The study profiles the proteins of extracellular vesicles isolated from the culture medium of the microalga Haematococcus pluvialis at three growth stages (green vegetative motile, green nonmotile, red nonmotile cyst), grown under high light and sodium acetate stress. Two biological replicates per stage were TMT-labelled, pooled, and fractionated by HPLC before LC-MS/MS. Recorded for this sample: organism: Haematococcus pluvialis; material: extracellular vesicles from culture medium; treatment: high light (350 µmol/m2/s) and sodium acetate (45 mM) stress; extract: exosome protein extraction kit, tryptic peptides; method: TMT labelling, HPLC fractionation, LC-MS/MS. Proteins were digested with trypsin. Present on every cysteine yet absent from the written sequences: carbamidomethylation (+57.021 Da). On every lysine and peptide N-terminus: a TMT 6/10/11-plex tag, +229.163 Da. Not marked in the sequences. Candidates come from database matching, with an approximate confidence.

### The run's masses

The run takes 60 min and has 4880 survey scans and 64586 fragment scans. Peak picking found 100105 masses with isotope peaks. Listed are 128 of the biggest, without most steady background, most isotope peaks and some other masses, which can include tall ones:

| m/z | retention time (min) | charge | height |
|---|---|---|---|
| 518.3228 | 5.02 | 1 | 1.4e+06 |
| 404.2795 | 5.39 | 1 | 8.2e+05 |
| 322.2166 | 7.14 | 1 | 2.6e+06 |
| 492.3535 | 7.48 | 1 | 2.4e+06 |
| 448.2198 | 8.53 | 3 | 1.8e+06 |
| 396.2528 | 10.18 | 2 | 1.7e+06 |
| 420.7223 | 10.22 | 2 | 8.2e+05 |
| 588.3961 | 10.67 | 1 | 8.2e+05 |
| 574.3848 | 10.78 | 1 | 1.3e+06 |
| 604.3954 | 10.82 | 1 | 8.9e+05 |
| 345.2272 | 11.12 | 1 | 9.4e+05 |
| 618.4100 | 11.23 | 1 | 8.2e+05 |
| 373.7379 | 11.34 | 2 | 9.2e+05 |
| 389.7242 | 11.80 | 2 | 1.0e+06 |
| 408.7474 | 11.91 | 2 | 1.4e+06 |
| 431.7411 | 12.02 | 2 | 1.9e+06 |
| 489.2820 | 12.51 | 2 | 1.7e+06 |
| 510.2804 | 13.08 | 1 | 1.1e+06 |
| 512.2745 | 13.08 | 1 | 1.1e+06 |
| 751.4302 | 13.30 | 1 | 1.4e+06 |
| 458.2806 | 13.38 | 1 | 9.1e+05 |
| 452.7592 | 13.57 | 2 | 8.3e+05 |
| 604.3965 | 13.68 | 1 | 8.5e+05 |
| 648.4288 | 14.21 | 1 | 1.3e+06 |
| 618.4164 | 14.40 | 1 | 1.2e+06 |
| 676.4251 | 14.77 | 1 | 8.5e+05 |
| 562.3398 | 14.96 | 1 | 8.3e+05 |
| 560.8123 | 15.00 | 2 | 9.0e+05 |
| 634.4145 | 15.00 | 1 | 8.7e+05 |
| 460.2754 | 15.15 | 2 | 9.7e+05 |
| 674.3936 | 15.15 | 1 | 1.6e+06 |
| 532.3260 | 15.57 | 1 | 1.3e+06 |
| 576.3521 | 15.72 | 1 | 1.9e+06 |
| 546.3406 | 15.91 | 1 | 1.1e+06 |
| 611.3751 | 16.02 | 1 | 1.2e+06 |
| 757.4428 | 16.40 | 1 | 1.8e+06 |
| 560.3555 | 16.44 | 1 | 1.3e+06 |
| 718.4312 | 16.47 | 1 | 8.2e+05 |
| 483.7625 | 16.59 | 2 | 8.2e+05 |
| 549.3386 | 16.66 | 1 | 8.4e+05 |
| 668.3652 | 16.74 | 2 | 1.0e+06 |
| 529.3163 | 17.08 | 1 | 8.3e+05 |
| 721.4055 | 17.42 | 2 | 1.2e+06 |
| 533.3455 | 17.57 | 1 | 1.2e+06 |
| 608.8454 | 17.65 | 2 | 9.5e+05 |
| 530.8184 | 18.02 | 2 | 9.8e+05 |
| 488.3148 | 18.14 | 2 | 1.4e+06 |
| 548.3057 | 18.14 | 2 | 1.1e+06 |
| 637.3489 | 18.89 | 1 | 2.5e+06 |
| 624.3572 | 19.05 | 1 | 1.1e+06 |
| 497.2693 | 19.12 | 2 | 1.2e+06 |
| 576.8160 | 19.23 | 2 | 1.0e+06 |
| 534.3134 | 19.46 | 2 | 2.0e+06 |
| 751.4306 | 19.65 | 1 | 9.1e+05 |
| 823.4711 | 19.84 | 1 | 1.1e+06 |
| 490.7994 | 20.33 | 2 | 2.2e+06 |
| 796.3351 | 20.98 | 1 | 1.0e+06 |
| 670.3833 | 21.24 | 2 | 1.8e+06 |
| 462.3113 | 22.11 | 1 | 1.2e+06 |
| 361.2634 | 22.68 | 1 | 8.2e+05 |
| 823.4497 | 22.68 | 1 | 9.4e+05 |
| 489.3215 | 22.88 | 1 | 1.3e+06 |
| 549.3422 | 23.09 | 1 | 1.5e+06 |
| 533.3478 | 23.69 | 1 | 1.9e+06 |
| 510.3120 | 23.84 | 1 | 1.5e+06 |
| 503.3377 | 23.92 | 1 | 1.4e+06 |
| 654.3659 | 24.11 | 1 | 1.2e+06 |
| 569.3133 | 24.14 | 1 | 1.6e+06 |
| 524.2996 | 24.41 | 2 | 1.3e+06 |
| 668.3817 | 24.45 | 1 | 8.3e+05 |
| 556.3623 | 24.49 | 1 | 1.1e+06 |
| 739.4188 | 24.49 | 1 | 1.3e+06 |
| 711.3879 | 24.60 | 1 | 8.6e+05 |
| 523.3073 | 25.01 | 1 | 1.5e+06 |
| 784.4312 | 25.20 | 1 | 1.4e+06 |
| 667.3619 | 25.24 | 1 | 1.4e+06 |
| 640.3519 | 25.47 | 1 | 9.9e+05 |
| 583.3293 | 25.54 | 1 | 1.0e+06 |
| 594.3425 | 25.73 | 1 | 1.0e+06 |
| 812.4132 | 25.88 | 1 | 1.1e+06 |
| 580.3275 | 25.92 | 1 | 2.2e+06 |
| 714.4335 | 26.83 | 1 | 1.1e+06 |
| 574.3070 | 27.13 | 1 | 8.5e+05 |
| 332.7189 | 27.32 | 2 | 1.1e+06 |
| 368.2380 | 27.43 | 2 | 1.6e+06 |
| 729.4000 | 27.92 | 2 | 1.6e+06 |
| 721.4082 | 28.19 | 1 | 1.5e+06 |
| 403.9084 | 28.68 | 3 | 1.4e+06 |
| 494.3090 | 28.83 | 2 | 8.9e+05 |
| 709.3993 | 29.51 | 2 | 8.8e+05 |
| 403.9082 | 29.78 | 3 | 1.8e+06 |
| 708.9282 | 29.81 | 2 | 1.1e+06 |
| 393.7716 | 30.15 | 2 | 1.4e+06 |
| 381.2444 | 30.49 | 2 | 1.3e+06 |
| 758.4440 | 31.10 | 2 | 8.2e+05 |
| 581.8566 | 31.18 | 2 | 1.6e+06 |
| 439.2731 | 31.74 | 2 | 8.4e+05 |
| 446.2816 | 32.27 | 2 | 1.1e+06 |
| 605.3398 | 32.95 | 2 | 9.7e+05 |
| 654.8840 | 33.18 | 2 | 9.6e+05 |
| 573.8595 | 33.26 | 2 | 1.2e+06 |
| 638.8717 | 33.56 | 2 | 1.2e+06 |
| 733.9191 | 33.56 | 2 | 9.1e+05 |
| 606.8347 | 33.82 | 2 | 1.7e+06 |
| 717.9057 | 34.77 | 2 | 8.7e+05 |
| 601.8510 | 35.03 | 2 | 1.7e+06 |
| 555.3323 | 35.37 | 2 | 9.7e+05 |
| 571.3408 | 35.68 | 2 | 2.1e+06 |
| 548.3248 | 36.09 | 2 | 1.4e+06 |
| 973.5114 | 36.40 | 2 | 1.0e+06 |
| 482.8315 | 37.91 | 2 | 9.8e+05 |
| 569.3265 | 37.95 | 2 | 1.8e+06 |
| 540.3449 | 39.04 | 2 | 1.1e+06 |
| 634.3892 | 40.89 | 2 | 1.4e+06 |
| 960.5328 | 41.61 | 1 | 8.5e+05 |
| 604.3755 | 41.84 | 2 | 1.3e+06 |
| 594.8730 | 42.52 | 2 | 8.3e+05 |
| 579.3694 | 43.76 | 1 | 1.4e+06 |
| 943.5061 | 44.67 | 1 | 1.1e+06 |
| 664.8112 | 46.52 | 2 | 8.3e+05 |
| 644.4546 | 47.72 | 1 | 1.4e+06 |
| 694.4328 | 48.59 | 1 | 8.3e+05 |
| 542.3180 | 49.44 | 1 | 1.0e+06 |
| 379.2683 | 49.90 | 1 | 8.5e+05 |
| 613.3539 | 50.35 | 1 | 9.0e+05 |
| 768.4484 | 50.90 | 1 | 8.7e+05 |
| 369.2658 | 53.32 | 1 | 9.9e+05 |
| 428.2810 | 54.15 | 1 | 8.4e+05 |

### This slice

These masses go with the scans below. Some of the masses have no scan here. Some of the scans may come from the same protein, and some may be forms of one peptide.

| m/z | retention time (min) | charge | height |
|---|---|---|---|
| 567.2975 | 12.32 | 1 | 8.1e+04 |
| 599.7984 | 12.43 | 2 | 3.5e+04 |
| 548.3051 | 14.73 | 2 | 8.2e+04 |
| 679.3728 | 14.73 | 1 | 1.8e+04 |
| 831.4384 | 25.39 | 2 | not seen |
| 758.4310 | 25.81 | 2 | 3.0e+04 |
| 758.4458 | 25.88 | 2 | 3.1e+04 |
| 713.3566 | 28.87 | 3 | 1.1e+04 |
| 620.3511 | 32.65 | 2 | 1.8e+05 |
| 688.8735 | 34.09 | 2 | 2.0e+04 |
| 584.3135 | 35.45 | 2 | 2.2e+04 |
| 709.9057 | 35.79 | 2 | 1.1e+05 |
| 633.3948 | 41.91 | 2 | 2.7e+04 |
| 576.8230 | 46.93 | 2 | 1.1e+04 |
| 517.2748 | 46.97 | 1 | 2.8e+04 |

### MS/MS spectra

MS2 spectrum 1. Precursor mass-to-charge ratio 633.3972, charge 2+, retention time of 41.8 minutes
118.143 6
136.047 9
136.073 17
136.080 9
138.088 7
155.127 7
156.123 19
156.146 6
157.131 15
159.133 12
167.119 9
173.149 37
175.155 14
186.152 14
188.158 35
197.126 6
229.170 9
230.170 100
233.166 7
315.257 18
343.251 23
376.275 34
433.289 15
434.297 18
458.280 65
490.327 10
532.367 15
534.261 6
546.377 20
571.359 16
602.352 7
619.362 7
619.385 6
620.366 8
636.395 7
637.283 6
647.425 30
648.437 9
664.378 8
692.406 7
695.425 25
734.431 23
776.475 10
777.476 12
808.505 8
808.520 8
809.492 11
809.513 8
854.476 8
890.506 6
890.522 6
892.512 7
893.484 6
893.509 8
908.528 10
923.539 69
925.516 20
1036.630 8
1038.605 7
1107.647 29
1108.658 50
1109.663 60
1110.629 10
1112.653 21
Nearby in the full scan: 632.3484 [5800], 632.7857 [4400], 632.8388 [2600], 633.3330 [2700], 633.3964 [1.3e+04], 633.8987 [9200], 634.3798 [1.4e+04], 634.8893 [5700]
Leading candidate: IDLYVGK, very strong
From: 4-hydroxy-3-methylbut-2-en-1-yl diphosphate synthase (ferredoxin), chloroplastic (HaLaN_26442, A0A6A0A667, Haematococcus lacustris)
Marked peaks: 136.073 imm(Y), 230.170 intact tag, 315.257 a1, 343.251 b1, 376.275 y1, 433.289 y2, 458.280 b2, 532.367 y3, 571.359 b3, 695.425 y4, 734.431 b4, 808.520 y5, 890.522 b6, 923.539 y6

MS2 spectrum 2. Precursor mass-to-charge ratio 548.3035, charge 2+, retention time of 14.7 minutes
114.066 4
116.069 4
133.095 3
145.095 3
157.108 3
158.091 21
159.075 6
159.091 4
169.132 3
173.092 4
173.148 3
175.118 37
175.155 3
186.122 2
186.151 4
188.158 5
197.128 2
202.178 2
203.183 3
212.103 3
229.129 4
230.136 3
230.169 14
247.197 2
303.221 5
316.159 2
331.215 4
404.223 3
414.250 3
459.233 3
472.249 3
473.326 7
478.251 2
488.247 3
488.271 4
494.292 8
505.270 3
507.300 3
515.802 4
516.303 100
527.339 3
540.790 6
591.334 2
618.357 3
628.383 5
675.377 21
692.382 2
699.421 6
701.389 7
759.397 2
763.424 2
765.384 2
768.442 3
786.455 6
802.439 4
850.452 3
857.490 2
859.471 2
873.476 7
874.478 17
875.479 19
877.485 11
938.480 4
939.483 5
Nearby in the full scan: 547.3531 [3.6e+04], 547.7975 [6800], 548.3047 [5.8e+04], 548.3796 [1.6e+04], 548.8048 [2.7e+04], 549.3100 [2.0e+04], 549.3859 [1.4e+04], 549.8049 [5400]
Leading candidate: TM(+15.99)ITASAR, very strong
From: Heat shock protein 12B (HaLaN_11558, A0A699Z8A7, Haematococcus lacustris)
Marked peaks: 157.108 y1-H2O, 158.091 y1-NH3, 175.118 y1, 229.129 y2-NH3, 230.169 intact tag, 303.221 a1, 316.159 y3-NH3, 331.215 b1, 404.223 y4, 414.250 b2-CH4SO, 478.251 b2, 488.247 y5-NH3, 505.270 y5, 516.303 precursor-CH4SO++, 527.339 b3-CH4SO, 591.334 b3, 618.357 y6, 628.383 b4-CH4SO, 692.382 b4, 699.421 b5-CH4SO, 701.389 y7-CH4SO, 763.424 b5, 765.384 y7, 786.455 b6-CH4SO, 850.452 b6, 857.490 b7-CH4SO

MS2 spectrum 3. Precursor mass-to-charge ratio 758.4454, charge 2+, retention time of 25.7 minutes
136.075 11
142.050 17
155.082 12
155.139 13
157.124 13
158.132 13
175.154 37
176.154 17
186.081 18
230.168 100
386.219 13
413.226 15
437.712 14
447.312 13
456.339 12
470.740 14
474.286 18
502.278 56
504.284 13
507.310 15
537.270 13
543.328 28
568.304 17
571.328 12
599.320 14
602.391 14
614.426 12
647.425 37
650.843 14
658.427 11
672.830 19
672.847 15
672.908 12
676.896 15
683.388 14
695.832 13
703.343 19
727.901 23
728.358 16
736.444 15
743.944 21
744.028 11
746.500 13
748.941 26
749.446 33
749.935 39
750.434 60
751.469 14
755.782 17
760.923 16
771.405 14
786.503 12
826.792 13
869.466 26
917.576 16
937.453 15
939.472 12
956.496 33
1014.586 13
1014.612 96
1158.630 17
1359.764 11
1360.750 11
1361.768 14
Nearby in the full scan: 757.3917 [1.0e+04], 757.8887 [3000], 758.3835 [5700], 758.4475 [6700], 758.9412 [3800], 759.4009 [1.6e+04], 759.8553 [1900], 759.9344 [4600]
Leading candidate: SNAPGNVSLAK, very strong
From: Uncharacterized protein (HaLaN_10648, A0A699YWF1, Haematococcus lacustris)
Marked peaks: 230.168 intact tag, 447.312 y2, 474.286 a3, 502.278 b3, 543.328 y9++, 568.304 internal PGNVSL, 647.425 y4, 746.500 y5, 749.446 precursor-H2O++, 749.935 precursor-NH3++, 750.434 precursor-NH3++ isotope, 869.466 b7, 939.472 b8-NH3, 956.496 b8, 1014.612 y8

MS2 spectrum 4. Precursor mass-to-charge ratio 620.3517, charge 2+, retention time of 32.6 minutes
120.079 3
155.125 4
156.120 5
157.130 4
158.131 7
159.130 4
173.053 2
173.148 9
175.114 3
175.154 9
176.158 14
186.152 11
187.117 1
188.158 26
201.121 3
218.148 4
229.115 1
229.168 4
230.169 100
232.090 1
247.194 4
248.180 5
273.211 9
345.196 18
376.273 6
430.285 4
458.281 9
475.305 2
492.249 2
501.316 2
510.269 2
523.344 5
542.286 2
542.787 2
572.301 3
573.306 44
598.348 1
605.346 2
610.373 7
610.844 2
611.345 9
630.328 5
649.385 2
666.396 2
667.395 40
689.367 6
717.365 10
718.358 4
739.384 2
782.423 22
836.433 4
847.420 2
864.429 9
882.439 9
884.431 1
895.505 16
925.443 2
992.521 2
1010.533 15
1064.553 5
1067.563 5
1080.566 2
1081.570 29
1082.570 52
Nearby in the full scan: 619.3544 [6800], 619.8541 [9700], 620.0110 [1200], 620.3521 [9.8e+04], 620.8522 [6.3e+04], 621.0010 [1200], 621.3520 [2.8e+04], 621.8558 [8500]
Leading candidate: DLDGSFK, very strong
From: Uncharacterized protein (HaLaN_10648, A0A699YWF1, Haematococcus lacustris)
Marked peaks: 120.079 imm(F), 230.169 intact tag, 345.196 b1, 376.273 y1, 430.285 a2, 458.281 b2, 523.344 y2, 573.306 b3, 610.373 y3, 611.345 precursor-H2O++, 630.328 b4, 649.385 y4-H2O, 667.395 y4, 689.367 a5, 717.365 b5, 782.423 y5, 836.433 a6, 864.429 b6, 895.505 y6

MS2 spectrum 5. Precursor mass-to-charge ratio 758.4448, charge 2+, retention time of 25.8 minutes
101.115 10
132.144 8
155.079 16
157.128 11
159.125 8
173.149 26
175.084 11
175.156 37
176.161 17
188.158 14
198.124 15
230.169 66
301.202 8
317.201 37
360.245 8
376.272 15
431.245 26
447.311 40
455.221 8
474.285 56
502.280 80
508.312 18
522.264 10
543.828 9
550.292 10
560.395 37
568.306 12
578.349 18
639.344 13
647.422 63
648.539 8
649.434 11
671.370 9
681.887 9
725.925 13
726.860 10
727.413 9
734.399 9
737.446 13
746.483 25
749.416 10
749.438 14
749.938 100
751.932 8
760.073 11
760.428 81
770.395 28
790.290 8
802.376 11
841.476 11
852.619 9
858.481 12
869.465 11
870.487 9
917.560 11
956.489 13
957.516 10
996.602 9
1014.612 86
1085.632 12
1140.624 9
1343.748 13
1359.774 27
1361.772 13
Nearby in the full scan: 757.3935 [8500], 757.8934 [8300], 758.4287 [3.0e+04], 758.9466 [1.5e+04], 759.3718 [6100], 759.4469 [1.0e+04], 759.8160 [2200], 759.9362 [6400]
The same precursor as scan 3 and at about the same time. The peaks in common include scan 3's b3, b7, b8, y2, y4 and y8.
Leading candidate: SNAPGNVSLAK, very strong
From: Uncharacterized protein (HaLaN_10648, A0A699YWF1, Haematococcus lacustris)
Marked peaks: 230.169 intact tag, 317.201 b1, 376.272 y1, 431.245 b2, 447.311 y2, 455.221 internal PGNVS, 474.285 a3, 502.280 b3, 560.395 y3, 568.306 internal PGNVSL, 647.422 y4, 749.438 precursor-H2O++, 749.938 precursor-NH3++, 770.395 b6, 869.465 b7, 917.560 y7, 956.489 b8, 996.602 y8-H2O, 1014.612 y8, 1085.632 y9, 1140.624 b10

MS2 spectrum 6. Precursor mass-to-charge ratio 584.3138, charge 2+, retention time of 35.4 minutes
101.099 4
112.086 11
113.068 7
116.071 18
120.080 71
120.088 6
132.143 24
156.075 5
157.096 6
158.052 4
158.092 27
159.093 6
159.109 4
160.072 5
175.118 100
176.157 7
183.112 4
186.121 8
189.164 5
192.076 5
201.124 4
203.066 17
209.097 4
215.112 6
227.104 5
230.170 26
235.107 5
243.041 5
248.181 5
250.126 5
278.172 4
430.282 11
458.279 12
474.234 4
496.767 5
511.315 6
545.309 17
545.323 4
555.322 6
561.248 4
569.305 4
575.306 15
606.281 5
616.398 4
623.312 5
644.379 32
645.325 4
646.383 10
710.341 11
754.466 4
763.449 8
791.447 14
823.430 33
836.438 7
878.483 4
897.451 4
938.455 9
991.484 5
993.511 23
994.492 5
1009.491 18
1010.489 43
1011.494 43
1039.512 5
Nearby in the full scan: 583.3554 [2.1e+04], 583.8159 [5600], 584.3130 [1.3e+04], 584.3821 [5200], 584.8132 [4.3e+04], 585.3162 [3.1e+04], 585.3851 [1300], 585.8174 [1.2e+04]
Leading candidate: DISVFSDR, very strong
From: Splicing factor cactin central domain-containing protein (HaLaN_00201, A0A699YCX6, Haematococcus lacustris)
Marked peaks: 112.086 imm(R-NH3), 120.080 imm(F), 158.092 y1-NH3, 159.093 y1-NH3 isotope, 175.118 y1, 183.112 internal IS-H2O, 201.124 internal IS, 203.066 internal SD, 230.170 intact tag, 235.107 internal FS, 430.282 a2, 458.279 b2, 545.309 b3, 575.306 precursor-H2O++, 606.281 y5-NH3, 623.312 y5, 644.379 b4, 710.341 y6, 763.449 a5, 791.447 b5, 823.430 y7, 878.483 b6, 993.511 b7

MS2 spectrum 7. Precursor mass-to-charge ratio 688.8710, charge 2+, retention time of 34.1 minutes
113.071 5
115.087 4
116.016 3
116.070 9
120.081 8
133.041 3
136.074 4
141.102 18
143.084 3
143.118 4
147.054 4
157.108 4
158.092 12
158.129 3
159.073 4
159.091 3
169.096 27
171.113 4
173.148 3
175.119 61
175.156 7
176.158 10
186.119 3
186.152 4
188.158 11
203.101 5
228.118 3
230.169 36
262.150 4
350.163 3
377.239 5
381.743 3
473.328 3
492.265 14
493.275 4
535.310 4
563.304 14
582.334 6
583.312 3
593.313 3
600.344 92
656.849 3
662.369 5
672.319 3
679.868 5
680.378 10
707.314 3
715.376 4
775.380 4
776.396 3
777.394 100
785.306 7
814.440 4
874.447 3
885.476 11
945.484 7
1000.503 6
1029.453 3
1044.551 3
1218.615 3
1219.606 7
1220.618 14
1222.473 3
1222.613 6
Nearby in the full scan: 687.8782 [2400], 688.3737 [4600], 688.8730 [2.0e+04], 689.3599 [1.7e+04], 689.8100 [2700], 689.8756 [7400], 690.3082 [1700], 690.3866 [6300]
Leading candidate: FDAVDPAVASR, very strong
From: Aspartate aminotransferase (HaLaN_12727, A0A699Z2P5, Haematococcus lacustris)
Marked peaks: 120.081 imm(F), 141.102 internal PA-CO, 143.118 internal AV-CO, 157.108 y1-H2O, 158.092 y1-NH3, 169.096 internal PA, 171.113 internal AV, 175.119 y1, 230.169 intact tag, 262.150 y2, 377.239 b1, 492.265 b2, 535.310 a3, 563.304 b3, 582.334 y6-H2O, 583.312 y6-NH3, 600.344 y6, 662.369 b4, 679.868 precursor-H2O++, 715.376 y7, 777.394 b5, 814.440 y8, 874.447 b6, 885.476 y9, 945.484 b7, 1000.503 y10, 1044.551 b8

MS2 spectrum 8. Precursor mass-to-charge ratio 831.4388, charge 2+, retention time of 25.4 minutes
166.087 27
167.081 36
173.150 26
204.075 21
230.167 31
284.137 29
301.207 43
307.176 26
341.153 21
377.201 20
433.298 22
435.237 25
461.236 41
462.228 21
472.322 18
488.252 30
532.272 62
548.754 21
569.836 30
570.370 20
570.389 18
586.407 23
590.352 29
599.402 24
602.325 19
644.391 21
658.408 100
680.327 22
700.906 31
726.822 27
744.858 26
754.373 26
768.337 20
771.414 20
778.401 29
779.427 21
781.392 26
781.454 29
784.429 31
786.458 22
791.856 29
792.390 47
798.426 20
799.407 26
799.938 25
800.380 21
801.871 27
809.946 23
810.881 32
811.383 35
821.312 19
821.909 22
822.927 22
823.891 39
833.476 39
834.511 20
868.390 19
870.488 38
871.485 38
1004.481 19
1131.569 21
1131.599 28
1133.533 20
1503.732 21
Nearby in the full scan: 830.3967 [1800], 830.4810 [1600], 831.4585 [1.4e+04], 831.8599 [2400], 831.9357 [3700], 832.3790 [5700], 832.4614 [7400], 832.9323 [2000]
Leading candidate: ACAPYPDGAPGK, very strong
From: Heat shock protein 12B (HaLaN_11558, A0A699Z8A7, Haematococcus lacustris)
Marked peaks: 301.207 b1, 433.298 y2, 461.236 b2, 532.272 b3, 658.408 y5, 792.390 b5, 822.927 precursor-NH3++, 870.488 y7, 871.485 y7 isotope, 1004.481 b7

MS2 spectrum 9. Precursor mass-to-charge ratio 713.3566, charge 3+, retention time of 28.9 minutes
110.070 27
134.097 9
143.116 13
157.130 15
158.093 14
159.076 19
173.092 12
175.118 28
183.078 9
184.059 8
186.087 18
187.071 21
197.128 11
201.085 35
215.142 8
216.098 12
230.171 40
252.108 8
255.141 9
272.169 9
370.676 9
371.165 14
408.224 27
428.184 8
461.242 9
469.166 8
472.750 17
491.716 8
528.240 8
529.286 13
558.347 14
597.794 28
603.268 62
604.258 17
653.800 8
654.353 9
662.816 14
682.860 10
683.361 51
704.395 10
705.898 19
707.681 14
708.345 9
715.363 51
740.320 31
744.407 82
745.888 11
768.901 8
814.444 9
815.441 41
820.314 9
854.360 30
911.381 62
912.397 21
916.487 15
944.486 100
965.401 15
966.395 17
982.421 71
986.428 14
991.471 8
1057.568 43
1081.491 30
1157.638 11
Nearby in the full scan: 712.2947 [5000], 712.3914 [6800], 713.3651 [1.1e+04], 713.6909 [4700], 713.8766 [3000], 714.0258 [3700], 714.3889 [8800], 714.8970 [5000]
Leading candidate: LSQADAELVAGNHGCNPR, very strong
From: Uncharacterized protein (HaLaN_11225, A0A699Z0N5, Haematococcus lacustris)
Marked peaks: 110.070 imm(H), 158.093 y1-NH3, 159.076 internal AD-CO, 173.092 internal AE-CO, 175.118 y1, 187.071 internal AD, 201.085 internal AE, 216.098 internal SQ, 230.171 intact tag, 252.108 internal NH, 255.141 y2-NH3, 272.169 y2, 491.716 y9++, 558.347 b3, 597.794 y11++, 603.268 y5, 653.800 y12-NH3++, 707.681 precursor-NH3+++, 740.320 y6, 744.407 b5, 815.441 b6, 854.360 y7, 911.381 y8, 916.487 a7, 944.486 b7, 965.401 y9-NH3, 982.421 y9, 1057.568 b8, 1081.491 y10

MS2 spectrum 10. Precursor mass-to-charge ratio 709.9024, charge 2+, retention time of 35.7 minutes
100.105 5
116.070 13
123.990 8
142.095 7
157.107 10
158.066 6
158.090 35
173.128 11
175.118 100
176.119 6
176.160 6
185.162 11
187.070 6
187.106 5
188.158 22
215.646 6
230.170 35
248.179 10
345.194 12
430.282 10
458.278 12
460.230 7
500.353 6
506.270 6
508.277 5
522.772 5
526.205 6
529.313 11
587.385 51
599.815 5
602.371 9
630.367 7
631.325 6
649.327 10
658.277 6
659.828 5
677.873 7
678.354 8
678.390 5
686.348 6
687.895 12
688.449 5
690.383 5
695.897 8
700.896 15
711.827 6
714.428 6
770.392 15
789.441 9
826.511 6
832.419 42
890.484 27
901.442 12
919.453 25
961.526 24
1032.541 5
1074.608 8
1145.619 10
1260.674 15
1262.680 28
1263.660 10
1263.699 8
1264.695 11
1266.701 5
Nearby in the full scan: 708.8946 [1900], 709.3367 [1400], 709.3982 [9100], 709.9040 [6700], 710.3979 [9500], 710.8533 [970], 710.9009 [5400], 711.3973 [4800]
Leading candidate: DIATSDSILVR, very strong
From: 4-hydroxy-3-methylbut-2-en-1-yl diphosphate synthase (ferredoxin), chloroplastic (HaLaN_26442, A0A6A0A667, Haematococcus lacustris)
Marked peaks: 157.107 y1-H2O, 158.090 y1-NH3, 175.118 y1, 230.170 intact tag, 345.194 b1, 430.282 a2, 458.278 b2, 500.353 y4, 529.313 b3, 587.385 y5, 602.371 a4, 630.367 b4, 700.896 precursor-H2O++, 789.441 y7, 832.419 b6, 890.484 y8, 901.442 b7-H2O, 919.453 b7, 961.526 y9, 1032.541 b8, 1074.608 y10, 1145.619 b9

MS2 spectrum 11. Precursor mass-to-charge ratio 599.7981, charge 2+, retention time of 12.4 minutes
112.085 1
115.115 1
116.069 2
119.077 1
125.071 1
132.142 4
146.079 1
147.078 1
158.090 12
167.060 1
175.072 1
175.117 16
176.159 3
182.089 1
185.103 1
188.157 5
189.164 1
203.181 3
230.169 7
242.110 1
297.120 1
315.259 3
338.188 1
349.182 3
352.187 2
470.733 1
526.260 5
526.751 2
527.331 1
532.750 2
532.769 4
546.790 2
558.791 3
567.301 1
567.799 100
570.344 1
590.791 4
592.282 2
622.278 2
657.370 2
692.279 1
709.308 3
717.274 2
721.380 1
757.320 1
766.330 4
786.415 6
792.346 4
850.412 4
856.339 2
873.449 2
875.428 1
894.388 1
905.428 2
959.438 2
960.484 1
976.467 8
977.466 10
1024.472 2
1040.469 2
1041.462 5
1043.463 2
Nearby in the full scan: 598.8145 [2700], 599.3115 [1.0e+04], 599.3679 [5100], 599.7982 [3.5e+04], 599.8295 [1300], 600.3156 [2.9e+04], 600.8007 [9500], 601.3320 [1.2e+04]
Leading candidate: LM(+15.99)SGSESSR, very strong
From: Tim44 domain-containing protein (HaLaN_09778, A0A699Z3I5, Haematococcus lacustris)
Marked peaks: 112.085 imm(R-NH3), 158.090 y1-NH3, 175.117 y1, 230.169 intact tag, 315.259 a1, 349.182 y3, 567.799 precursor-CH4SO++, 570.344 b4-CH4SO, 590.791 precursor-H2O++, 622.278 y6, 657.370 b5-CH4SO, 692.279 y7-NH3, 709.308 y7, 721.380 b5, 786.415 b6-CH4SO, 792.346 y8-CH4SO, 850.412 b6, 856.339 y8, 873.449 b7-CH4SO, 960.484 b8-CH4SO, 1024.472 b8

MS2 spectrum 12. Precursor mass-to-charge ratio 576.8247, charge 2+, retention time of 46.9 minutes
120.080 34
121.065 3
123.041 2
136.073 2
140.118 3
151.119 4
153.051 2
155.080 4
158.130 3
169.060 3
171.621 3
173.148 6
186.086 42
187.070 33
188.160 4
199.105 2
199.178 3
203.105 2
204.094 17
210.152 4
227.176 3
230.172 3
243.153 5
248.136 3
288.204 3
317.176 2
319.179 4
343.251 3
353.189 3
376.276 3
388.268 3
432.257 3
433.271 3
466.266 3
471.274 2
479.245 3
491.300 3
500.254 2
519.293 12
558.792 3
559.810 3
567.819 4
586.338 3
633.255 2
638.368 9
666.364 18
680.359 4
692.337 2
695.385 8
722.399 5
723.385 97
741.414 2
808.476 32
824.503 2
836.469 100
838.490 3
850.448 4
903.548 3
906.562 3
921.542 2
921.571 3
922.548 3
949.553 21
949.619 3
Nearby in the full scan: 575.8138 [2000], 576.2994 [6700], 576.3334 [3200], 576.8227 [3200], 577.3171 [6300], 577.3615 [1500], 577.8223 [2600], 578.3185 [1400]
Leading candidate: TTSFGLLQG, very strong
From: 4-hydroxy-3-methylbut-2-en-1-yl diphosphate synthase (ferredoxin), chloroplastic (HaLaN_26442, A0A6A0A667, Haematococcus lacustris)
Marked peaks: 120.080 imm(F), 186.086 y2-H2O, 187.070 y2-NH3, 199.178 internal LL-CO, 204.094 y2, 227.176 internal LL, 317.176 y3, 432.257 b2, 491.300 a3, 519.293 b3, 567.819 precursor-H2O++, 638.368 a4, 666.364 b4, 695.385 a5, 723.385 b5, 808.476 a6, 836.469 b6, 949.553 b7

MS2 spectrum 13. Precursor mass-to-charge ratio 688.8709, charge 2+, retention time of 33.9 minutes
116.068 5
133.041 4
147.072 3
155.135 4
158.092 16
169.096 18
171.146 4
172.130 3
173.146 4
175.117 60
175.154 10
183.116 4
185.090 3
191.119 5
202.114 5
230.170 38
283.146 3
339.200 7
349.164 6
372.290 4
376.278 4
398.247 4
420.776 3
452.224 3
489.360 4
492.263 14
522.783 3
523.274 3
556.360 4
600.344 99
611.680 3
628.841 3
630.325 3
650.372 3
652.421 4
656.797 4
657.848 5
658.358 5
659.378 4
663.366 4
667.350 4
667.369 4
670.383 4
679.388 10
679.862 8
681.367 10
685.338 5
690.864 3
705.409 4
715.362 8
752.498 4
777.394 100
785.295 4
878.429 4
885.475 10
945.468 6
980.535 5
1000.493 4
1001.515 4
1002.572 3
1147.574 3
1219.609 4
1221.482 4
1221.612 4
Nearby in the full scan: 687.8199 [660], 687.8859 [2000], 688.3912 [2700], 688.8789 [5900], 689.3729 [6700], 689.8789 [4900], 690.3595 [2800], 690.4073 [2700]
The same precursor as scan 7 and at about the same time. Shared peaks include scan 7's b2, b5, y1, y6, y7, y9 and y10.
Leading candidate: FDAVDPAVASR, very strong
From: Aspartate aminotransferase (HaLaN_12727, A0A699Z2P5, Haematococcus lacustris)
Marked peaks: 158.092 y1-NH3, 169.096 internal PA, 175.117 y1, 230.170 intact tag, 339.200 internal PAVA, 492.263 b2, 600.344 y6, 679.862 precursor-H2O++, 715.362 y7, 777.394 b5, 885.475 y9, 1000.493 y10

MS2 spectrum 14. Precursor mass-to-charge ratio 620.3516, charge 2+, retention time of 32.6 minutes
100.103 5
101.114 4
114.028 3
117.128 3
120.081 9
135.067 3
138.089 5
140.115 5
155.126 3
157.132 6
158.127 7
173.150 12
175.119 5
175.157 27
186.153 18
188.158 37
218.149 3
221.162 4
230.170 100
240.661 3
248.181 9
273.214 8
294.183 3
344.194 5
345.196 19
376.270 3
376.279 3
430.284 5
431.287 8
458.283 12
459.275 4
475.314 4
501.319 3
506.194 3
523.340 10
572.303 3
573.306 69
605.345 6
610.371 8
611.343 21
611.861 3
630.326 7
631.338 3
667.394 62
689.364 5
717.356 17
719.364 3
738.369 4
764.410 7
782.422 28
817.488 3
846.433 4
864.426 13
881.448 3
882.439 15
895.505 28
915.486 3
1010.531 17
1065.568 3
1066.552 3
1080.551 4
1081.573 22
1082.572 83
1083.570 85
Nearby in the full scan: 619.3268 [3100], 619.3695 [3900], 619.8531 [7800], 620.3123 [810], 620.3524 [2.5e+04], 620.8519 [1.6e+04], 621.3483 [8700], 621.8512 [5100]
Same precursor as scan 4 and at about the same time. Recurring here: scan 4's b4, b5, b6, y2, y3, y4, y5 and y6.
Leading candidate: DLDGSFK, very strong
From: Uncharacterized protein (HaLaN_10648, A0A699YWF1, Haematococcus lacustris)
Marked peaks: 120.081 imm(F), 230.170 intact tag, 345.196 b1, 430.284 a2, 458.283 b2, 523.340 y2, 573.306 b3, 610.371 y3, 611.343 precursor-H2O++, 630.326 b4, 667.394 y4, 689.364 a5, 717.356 b5, 764.410 y5-H2O, 782.422 y5, 864.426 b6, 895.505 y6

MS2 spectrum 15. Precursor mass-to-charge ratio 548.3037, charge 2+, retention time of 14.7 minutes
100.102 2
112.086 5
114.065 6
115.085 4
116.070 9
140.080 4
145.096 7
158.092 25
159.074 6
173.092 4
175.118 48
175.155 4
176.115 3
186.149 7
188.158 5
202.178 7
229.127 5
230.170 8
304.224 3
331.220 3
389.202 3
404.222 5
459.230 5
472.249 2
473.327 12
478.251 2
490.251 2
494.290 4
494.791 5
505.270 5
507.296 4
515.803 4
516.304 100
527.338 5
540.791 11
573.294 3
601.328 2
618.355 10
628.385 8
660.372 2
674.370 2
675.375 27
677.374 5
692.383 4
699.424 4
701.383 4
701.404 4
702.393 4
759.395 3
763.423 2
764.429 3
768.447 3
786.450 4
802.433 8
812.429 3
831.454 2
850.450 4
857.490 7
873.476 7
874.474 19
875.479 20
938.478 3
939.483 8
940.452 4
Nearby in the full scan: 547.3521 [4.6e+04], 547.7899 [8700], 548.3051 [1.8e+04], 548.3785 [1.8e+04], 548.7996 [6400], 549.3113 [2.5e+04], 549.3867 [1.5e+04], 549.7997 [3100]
The same precursor as scan 2 and at about the same time. Recurring here: scan 2's b2, b4, b5, b6, y1, y4, y5 and y6.
Leading candidate: TM(+15.99)ITASAR, very strong
From: Heat shock protein 12B (HaLaN_11558, A0A699Z8A7, Haematococcus lacustris)
Marked peaks: 112.086 imm(R-NH3), 158.092 y1-NH3, 175.118 y1, 229.127 y2-NH3, 230.170 intact tag, 331.220 b1, 404.222 y4, 478.251 b2, 505.270 y5, 516.304 precursor-CH4SO++, 527.338 b3-CH4SO, 601.328 y6-NH3, 618.355 y6, 628.385 b4-CH4SO, 674.370 b4-H2O, 692.383 b4, 699.424 b5-CH4SO, 763.423 b5, 786.450 b6-CH4SO, 850.450 b6, 857.490 b7-CH4SO

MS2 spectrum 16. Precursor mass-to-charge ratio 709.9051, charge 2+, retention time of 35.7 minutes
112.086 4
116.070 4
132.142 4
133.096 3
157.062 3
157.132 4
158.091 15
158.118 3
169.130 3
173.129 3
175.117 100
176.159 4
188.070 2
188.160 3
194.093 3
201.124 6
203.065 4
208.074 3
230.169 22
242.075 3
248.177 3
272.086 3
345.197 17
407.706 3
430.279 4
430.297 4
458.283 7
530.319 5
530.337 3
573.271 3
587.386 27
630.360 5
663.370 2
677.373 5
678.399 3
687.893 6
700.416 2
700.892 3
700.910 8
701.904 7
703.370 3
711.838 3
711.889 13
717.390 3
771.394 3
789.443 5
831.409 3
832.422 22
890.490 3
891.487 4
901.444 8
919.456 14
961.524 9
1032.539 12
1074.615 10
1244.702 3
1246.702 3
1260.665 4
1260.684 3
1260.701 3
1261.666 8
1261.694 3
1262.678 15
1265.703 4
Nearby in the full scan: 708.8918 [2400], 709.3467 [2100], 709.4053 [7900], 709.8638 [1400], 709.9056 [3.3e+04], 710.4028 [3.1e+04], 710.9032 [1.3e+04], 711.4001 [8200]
The same precursor as scan 10 and at about the same time. Shared peaks include scan 10's b7, b8, y1, y5, y7, y8, y9 and y10.
Leading candidate: DIATSDSILVR, very strong
From: 4-hydroxy-3-methylbut-2-en-1-yl diphosphate synthase (ferredoxin), chloroplastic (HaLaN_26442, A0A6A0A667, Haematococcus lacustris)
Marked peaks: 112.086 imm(R-NH3), 158.091 y1-NH3, 173.129 internal SI-CO, 175.117 y1, 201.124 internal SI, 203.065 internal SD, 230.169 intact tag, 345.197 b1, 430.279 a2, 458.283 b2, 587.386 y5, 630.360 b4, 700.910 precursor-H2O++, 717.390 b5, 789.443 y7, 832.422 b6, 890.490 y8, 901.444 b7-H2O, 919.456 b7, 961.524 y9, 1032.539 b8, 1074.615 y10, 1244.702 b10

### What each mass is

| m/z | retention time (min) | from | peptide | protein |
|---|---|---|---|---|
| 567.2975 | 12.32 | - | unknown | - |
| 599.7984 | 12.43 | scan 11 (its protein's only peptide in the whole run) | LM(+15.99)SGSESSR | Tim44 domain-containing protein (A0A699Z3I5) (rests on one peptide) |
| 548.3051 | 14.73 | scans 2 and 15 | TM(+15.99)ITASAR | Heat shock protein 12B (A0A699Z8A7) |
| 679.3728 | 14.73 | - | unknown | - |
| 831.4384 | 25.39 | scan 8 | ACAPYPDGAPGK | Heat shock protein 12B (A0A699Z8A7) |
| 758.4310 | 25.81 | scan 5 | SNAPGNVSLAK | Uncharacterized protein (A0A699YWF1) |
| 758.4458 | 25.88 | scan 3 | SNAPGNVSLAK | Uncharacterized protein (A0A699YWF1) |
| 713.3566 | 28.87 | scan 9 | LSQADAELVAGNHGCNPR | Uncharacterized protein (A0A699Z0N5) |
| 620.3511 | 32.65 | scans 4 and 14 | DLDGSFK | Uncharacterized protein (A0A699YWF1) |
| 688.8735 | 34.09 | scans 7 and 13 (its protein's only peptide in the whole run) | FDAVDPAVASR | Aspartate aminotransferase (A0A699Z2P5) (rests on one peptide) |
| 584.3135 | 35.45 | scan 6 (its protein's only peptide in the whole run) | DISVFSDR | Splicing factor cactin central domain-containing protein (A0A699YCX6) (rests on one peptide) |
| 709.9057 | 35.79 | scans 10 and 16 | DIATSDSILVR | 4-hydroxy-3-methylbut-2-en-1-yl diphosphate synthase (ferredoxin), chloroplastic (A0A6A0A667) |
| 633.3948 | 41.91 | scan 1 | IDLYVGK | 4-hydroxy-3-methylbut-2-en-1-yl diphosphate synthase (ferredoxin), chloroplastic (A0A6A0A667) |
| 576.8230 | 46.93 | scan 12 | TTSFGLLQG | 4-hydroxy-3-methylbut-2-en-1-yl diphosphate synthase (ferredoxin), chloroplastic (A0A6A0A667) |
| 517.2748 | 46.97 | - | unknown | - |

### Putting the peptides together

- Scans 1, 10, 12 and 16: 3 peptides of 4-hydroxy-3-methylbut-2-en-1-yl diphosphate synthase (ferredoxin), chloroplastic (HaLaN_26442, A0A6A0A667, Haematococcus lacustris). These scans cover residues 454-464, 633-641 and 711-717 of its 754 residues.
- Scans 2, 8 and 15: 2 peptides of Heat shock protein 12B (HaLaN_11558, A0A699Z8A7, Haematococcus lacustris). These scans cover residues 469-480 and 569-576 of its 593 residues.
- Scans 3, 4, 5 and 14: 2 peptides of Uncharacterized protein (HaLaN_10648, A0A699YWF1, Haematococcus lacustris). These scans cover residues 176-182 and 292-302 of its 405 residues.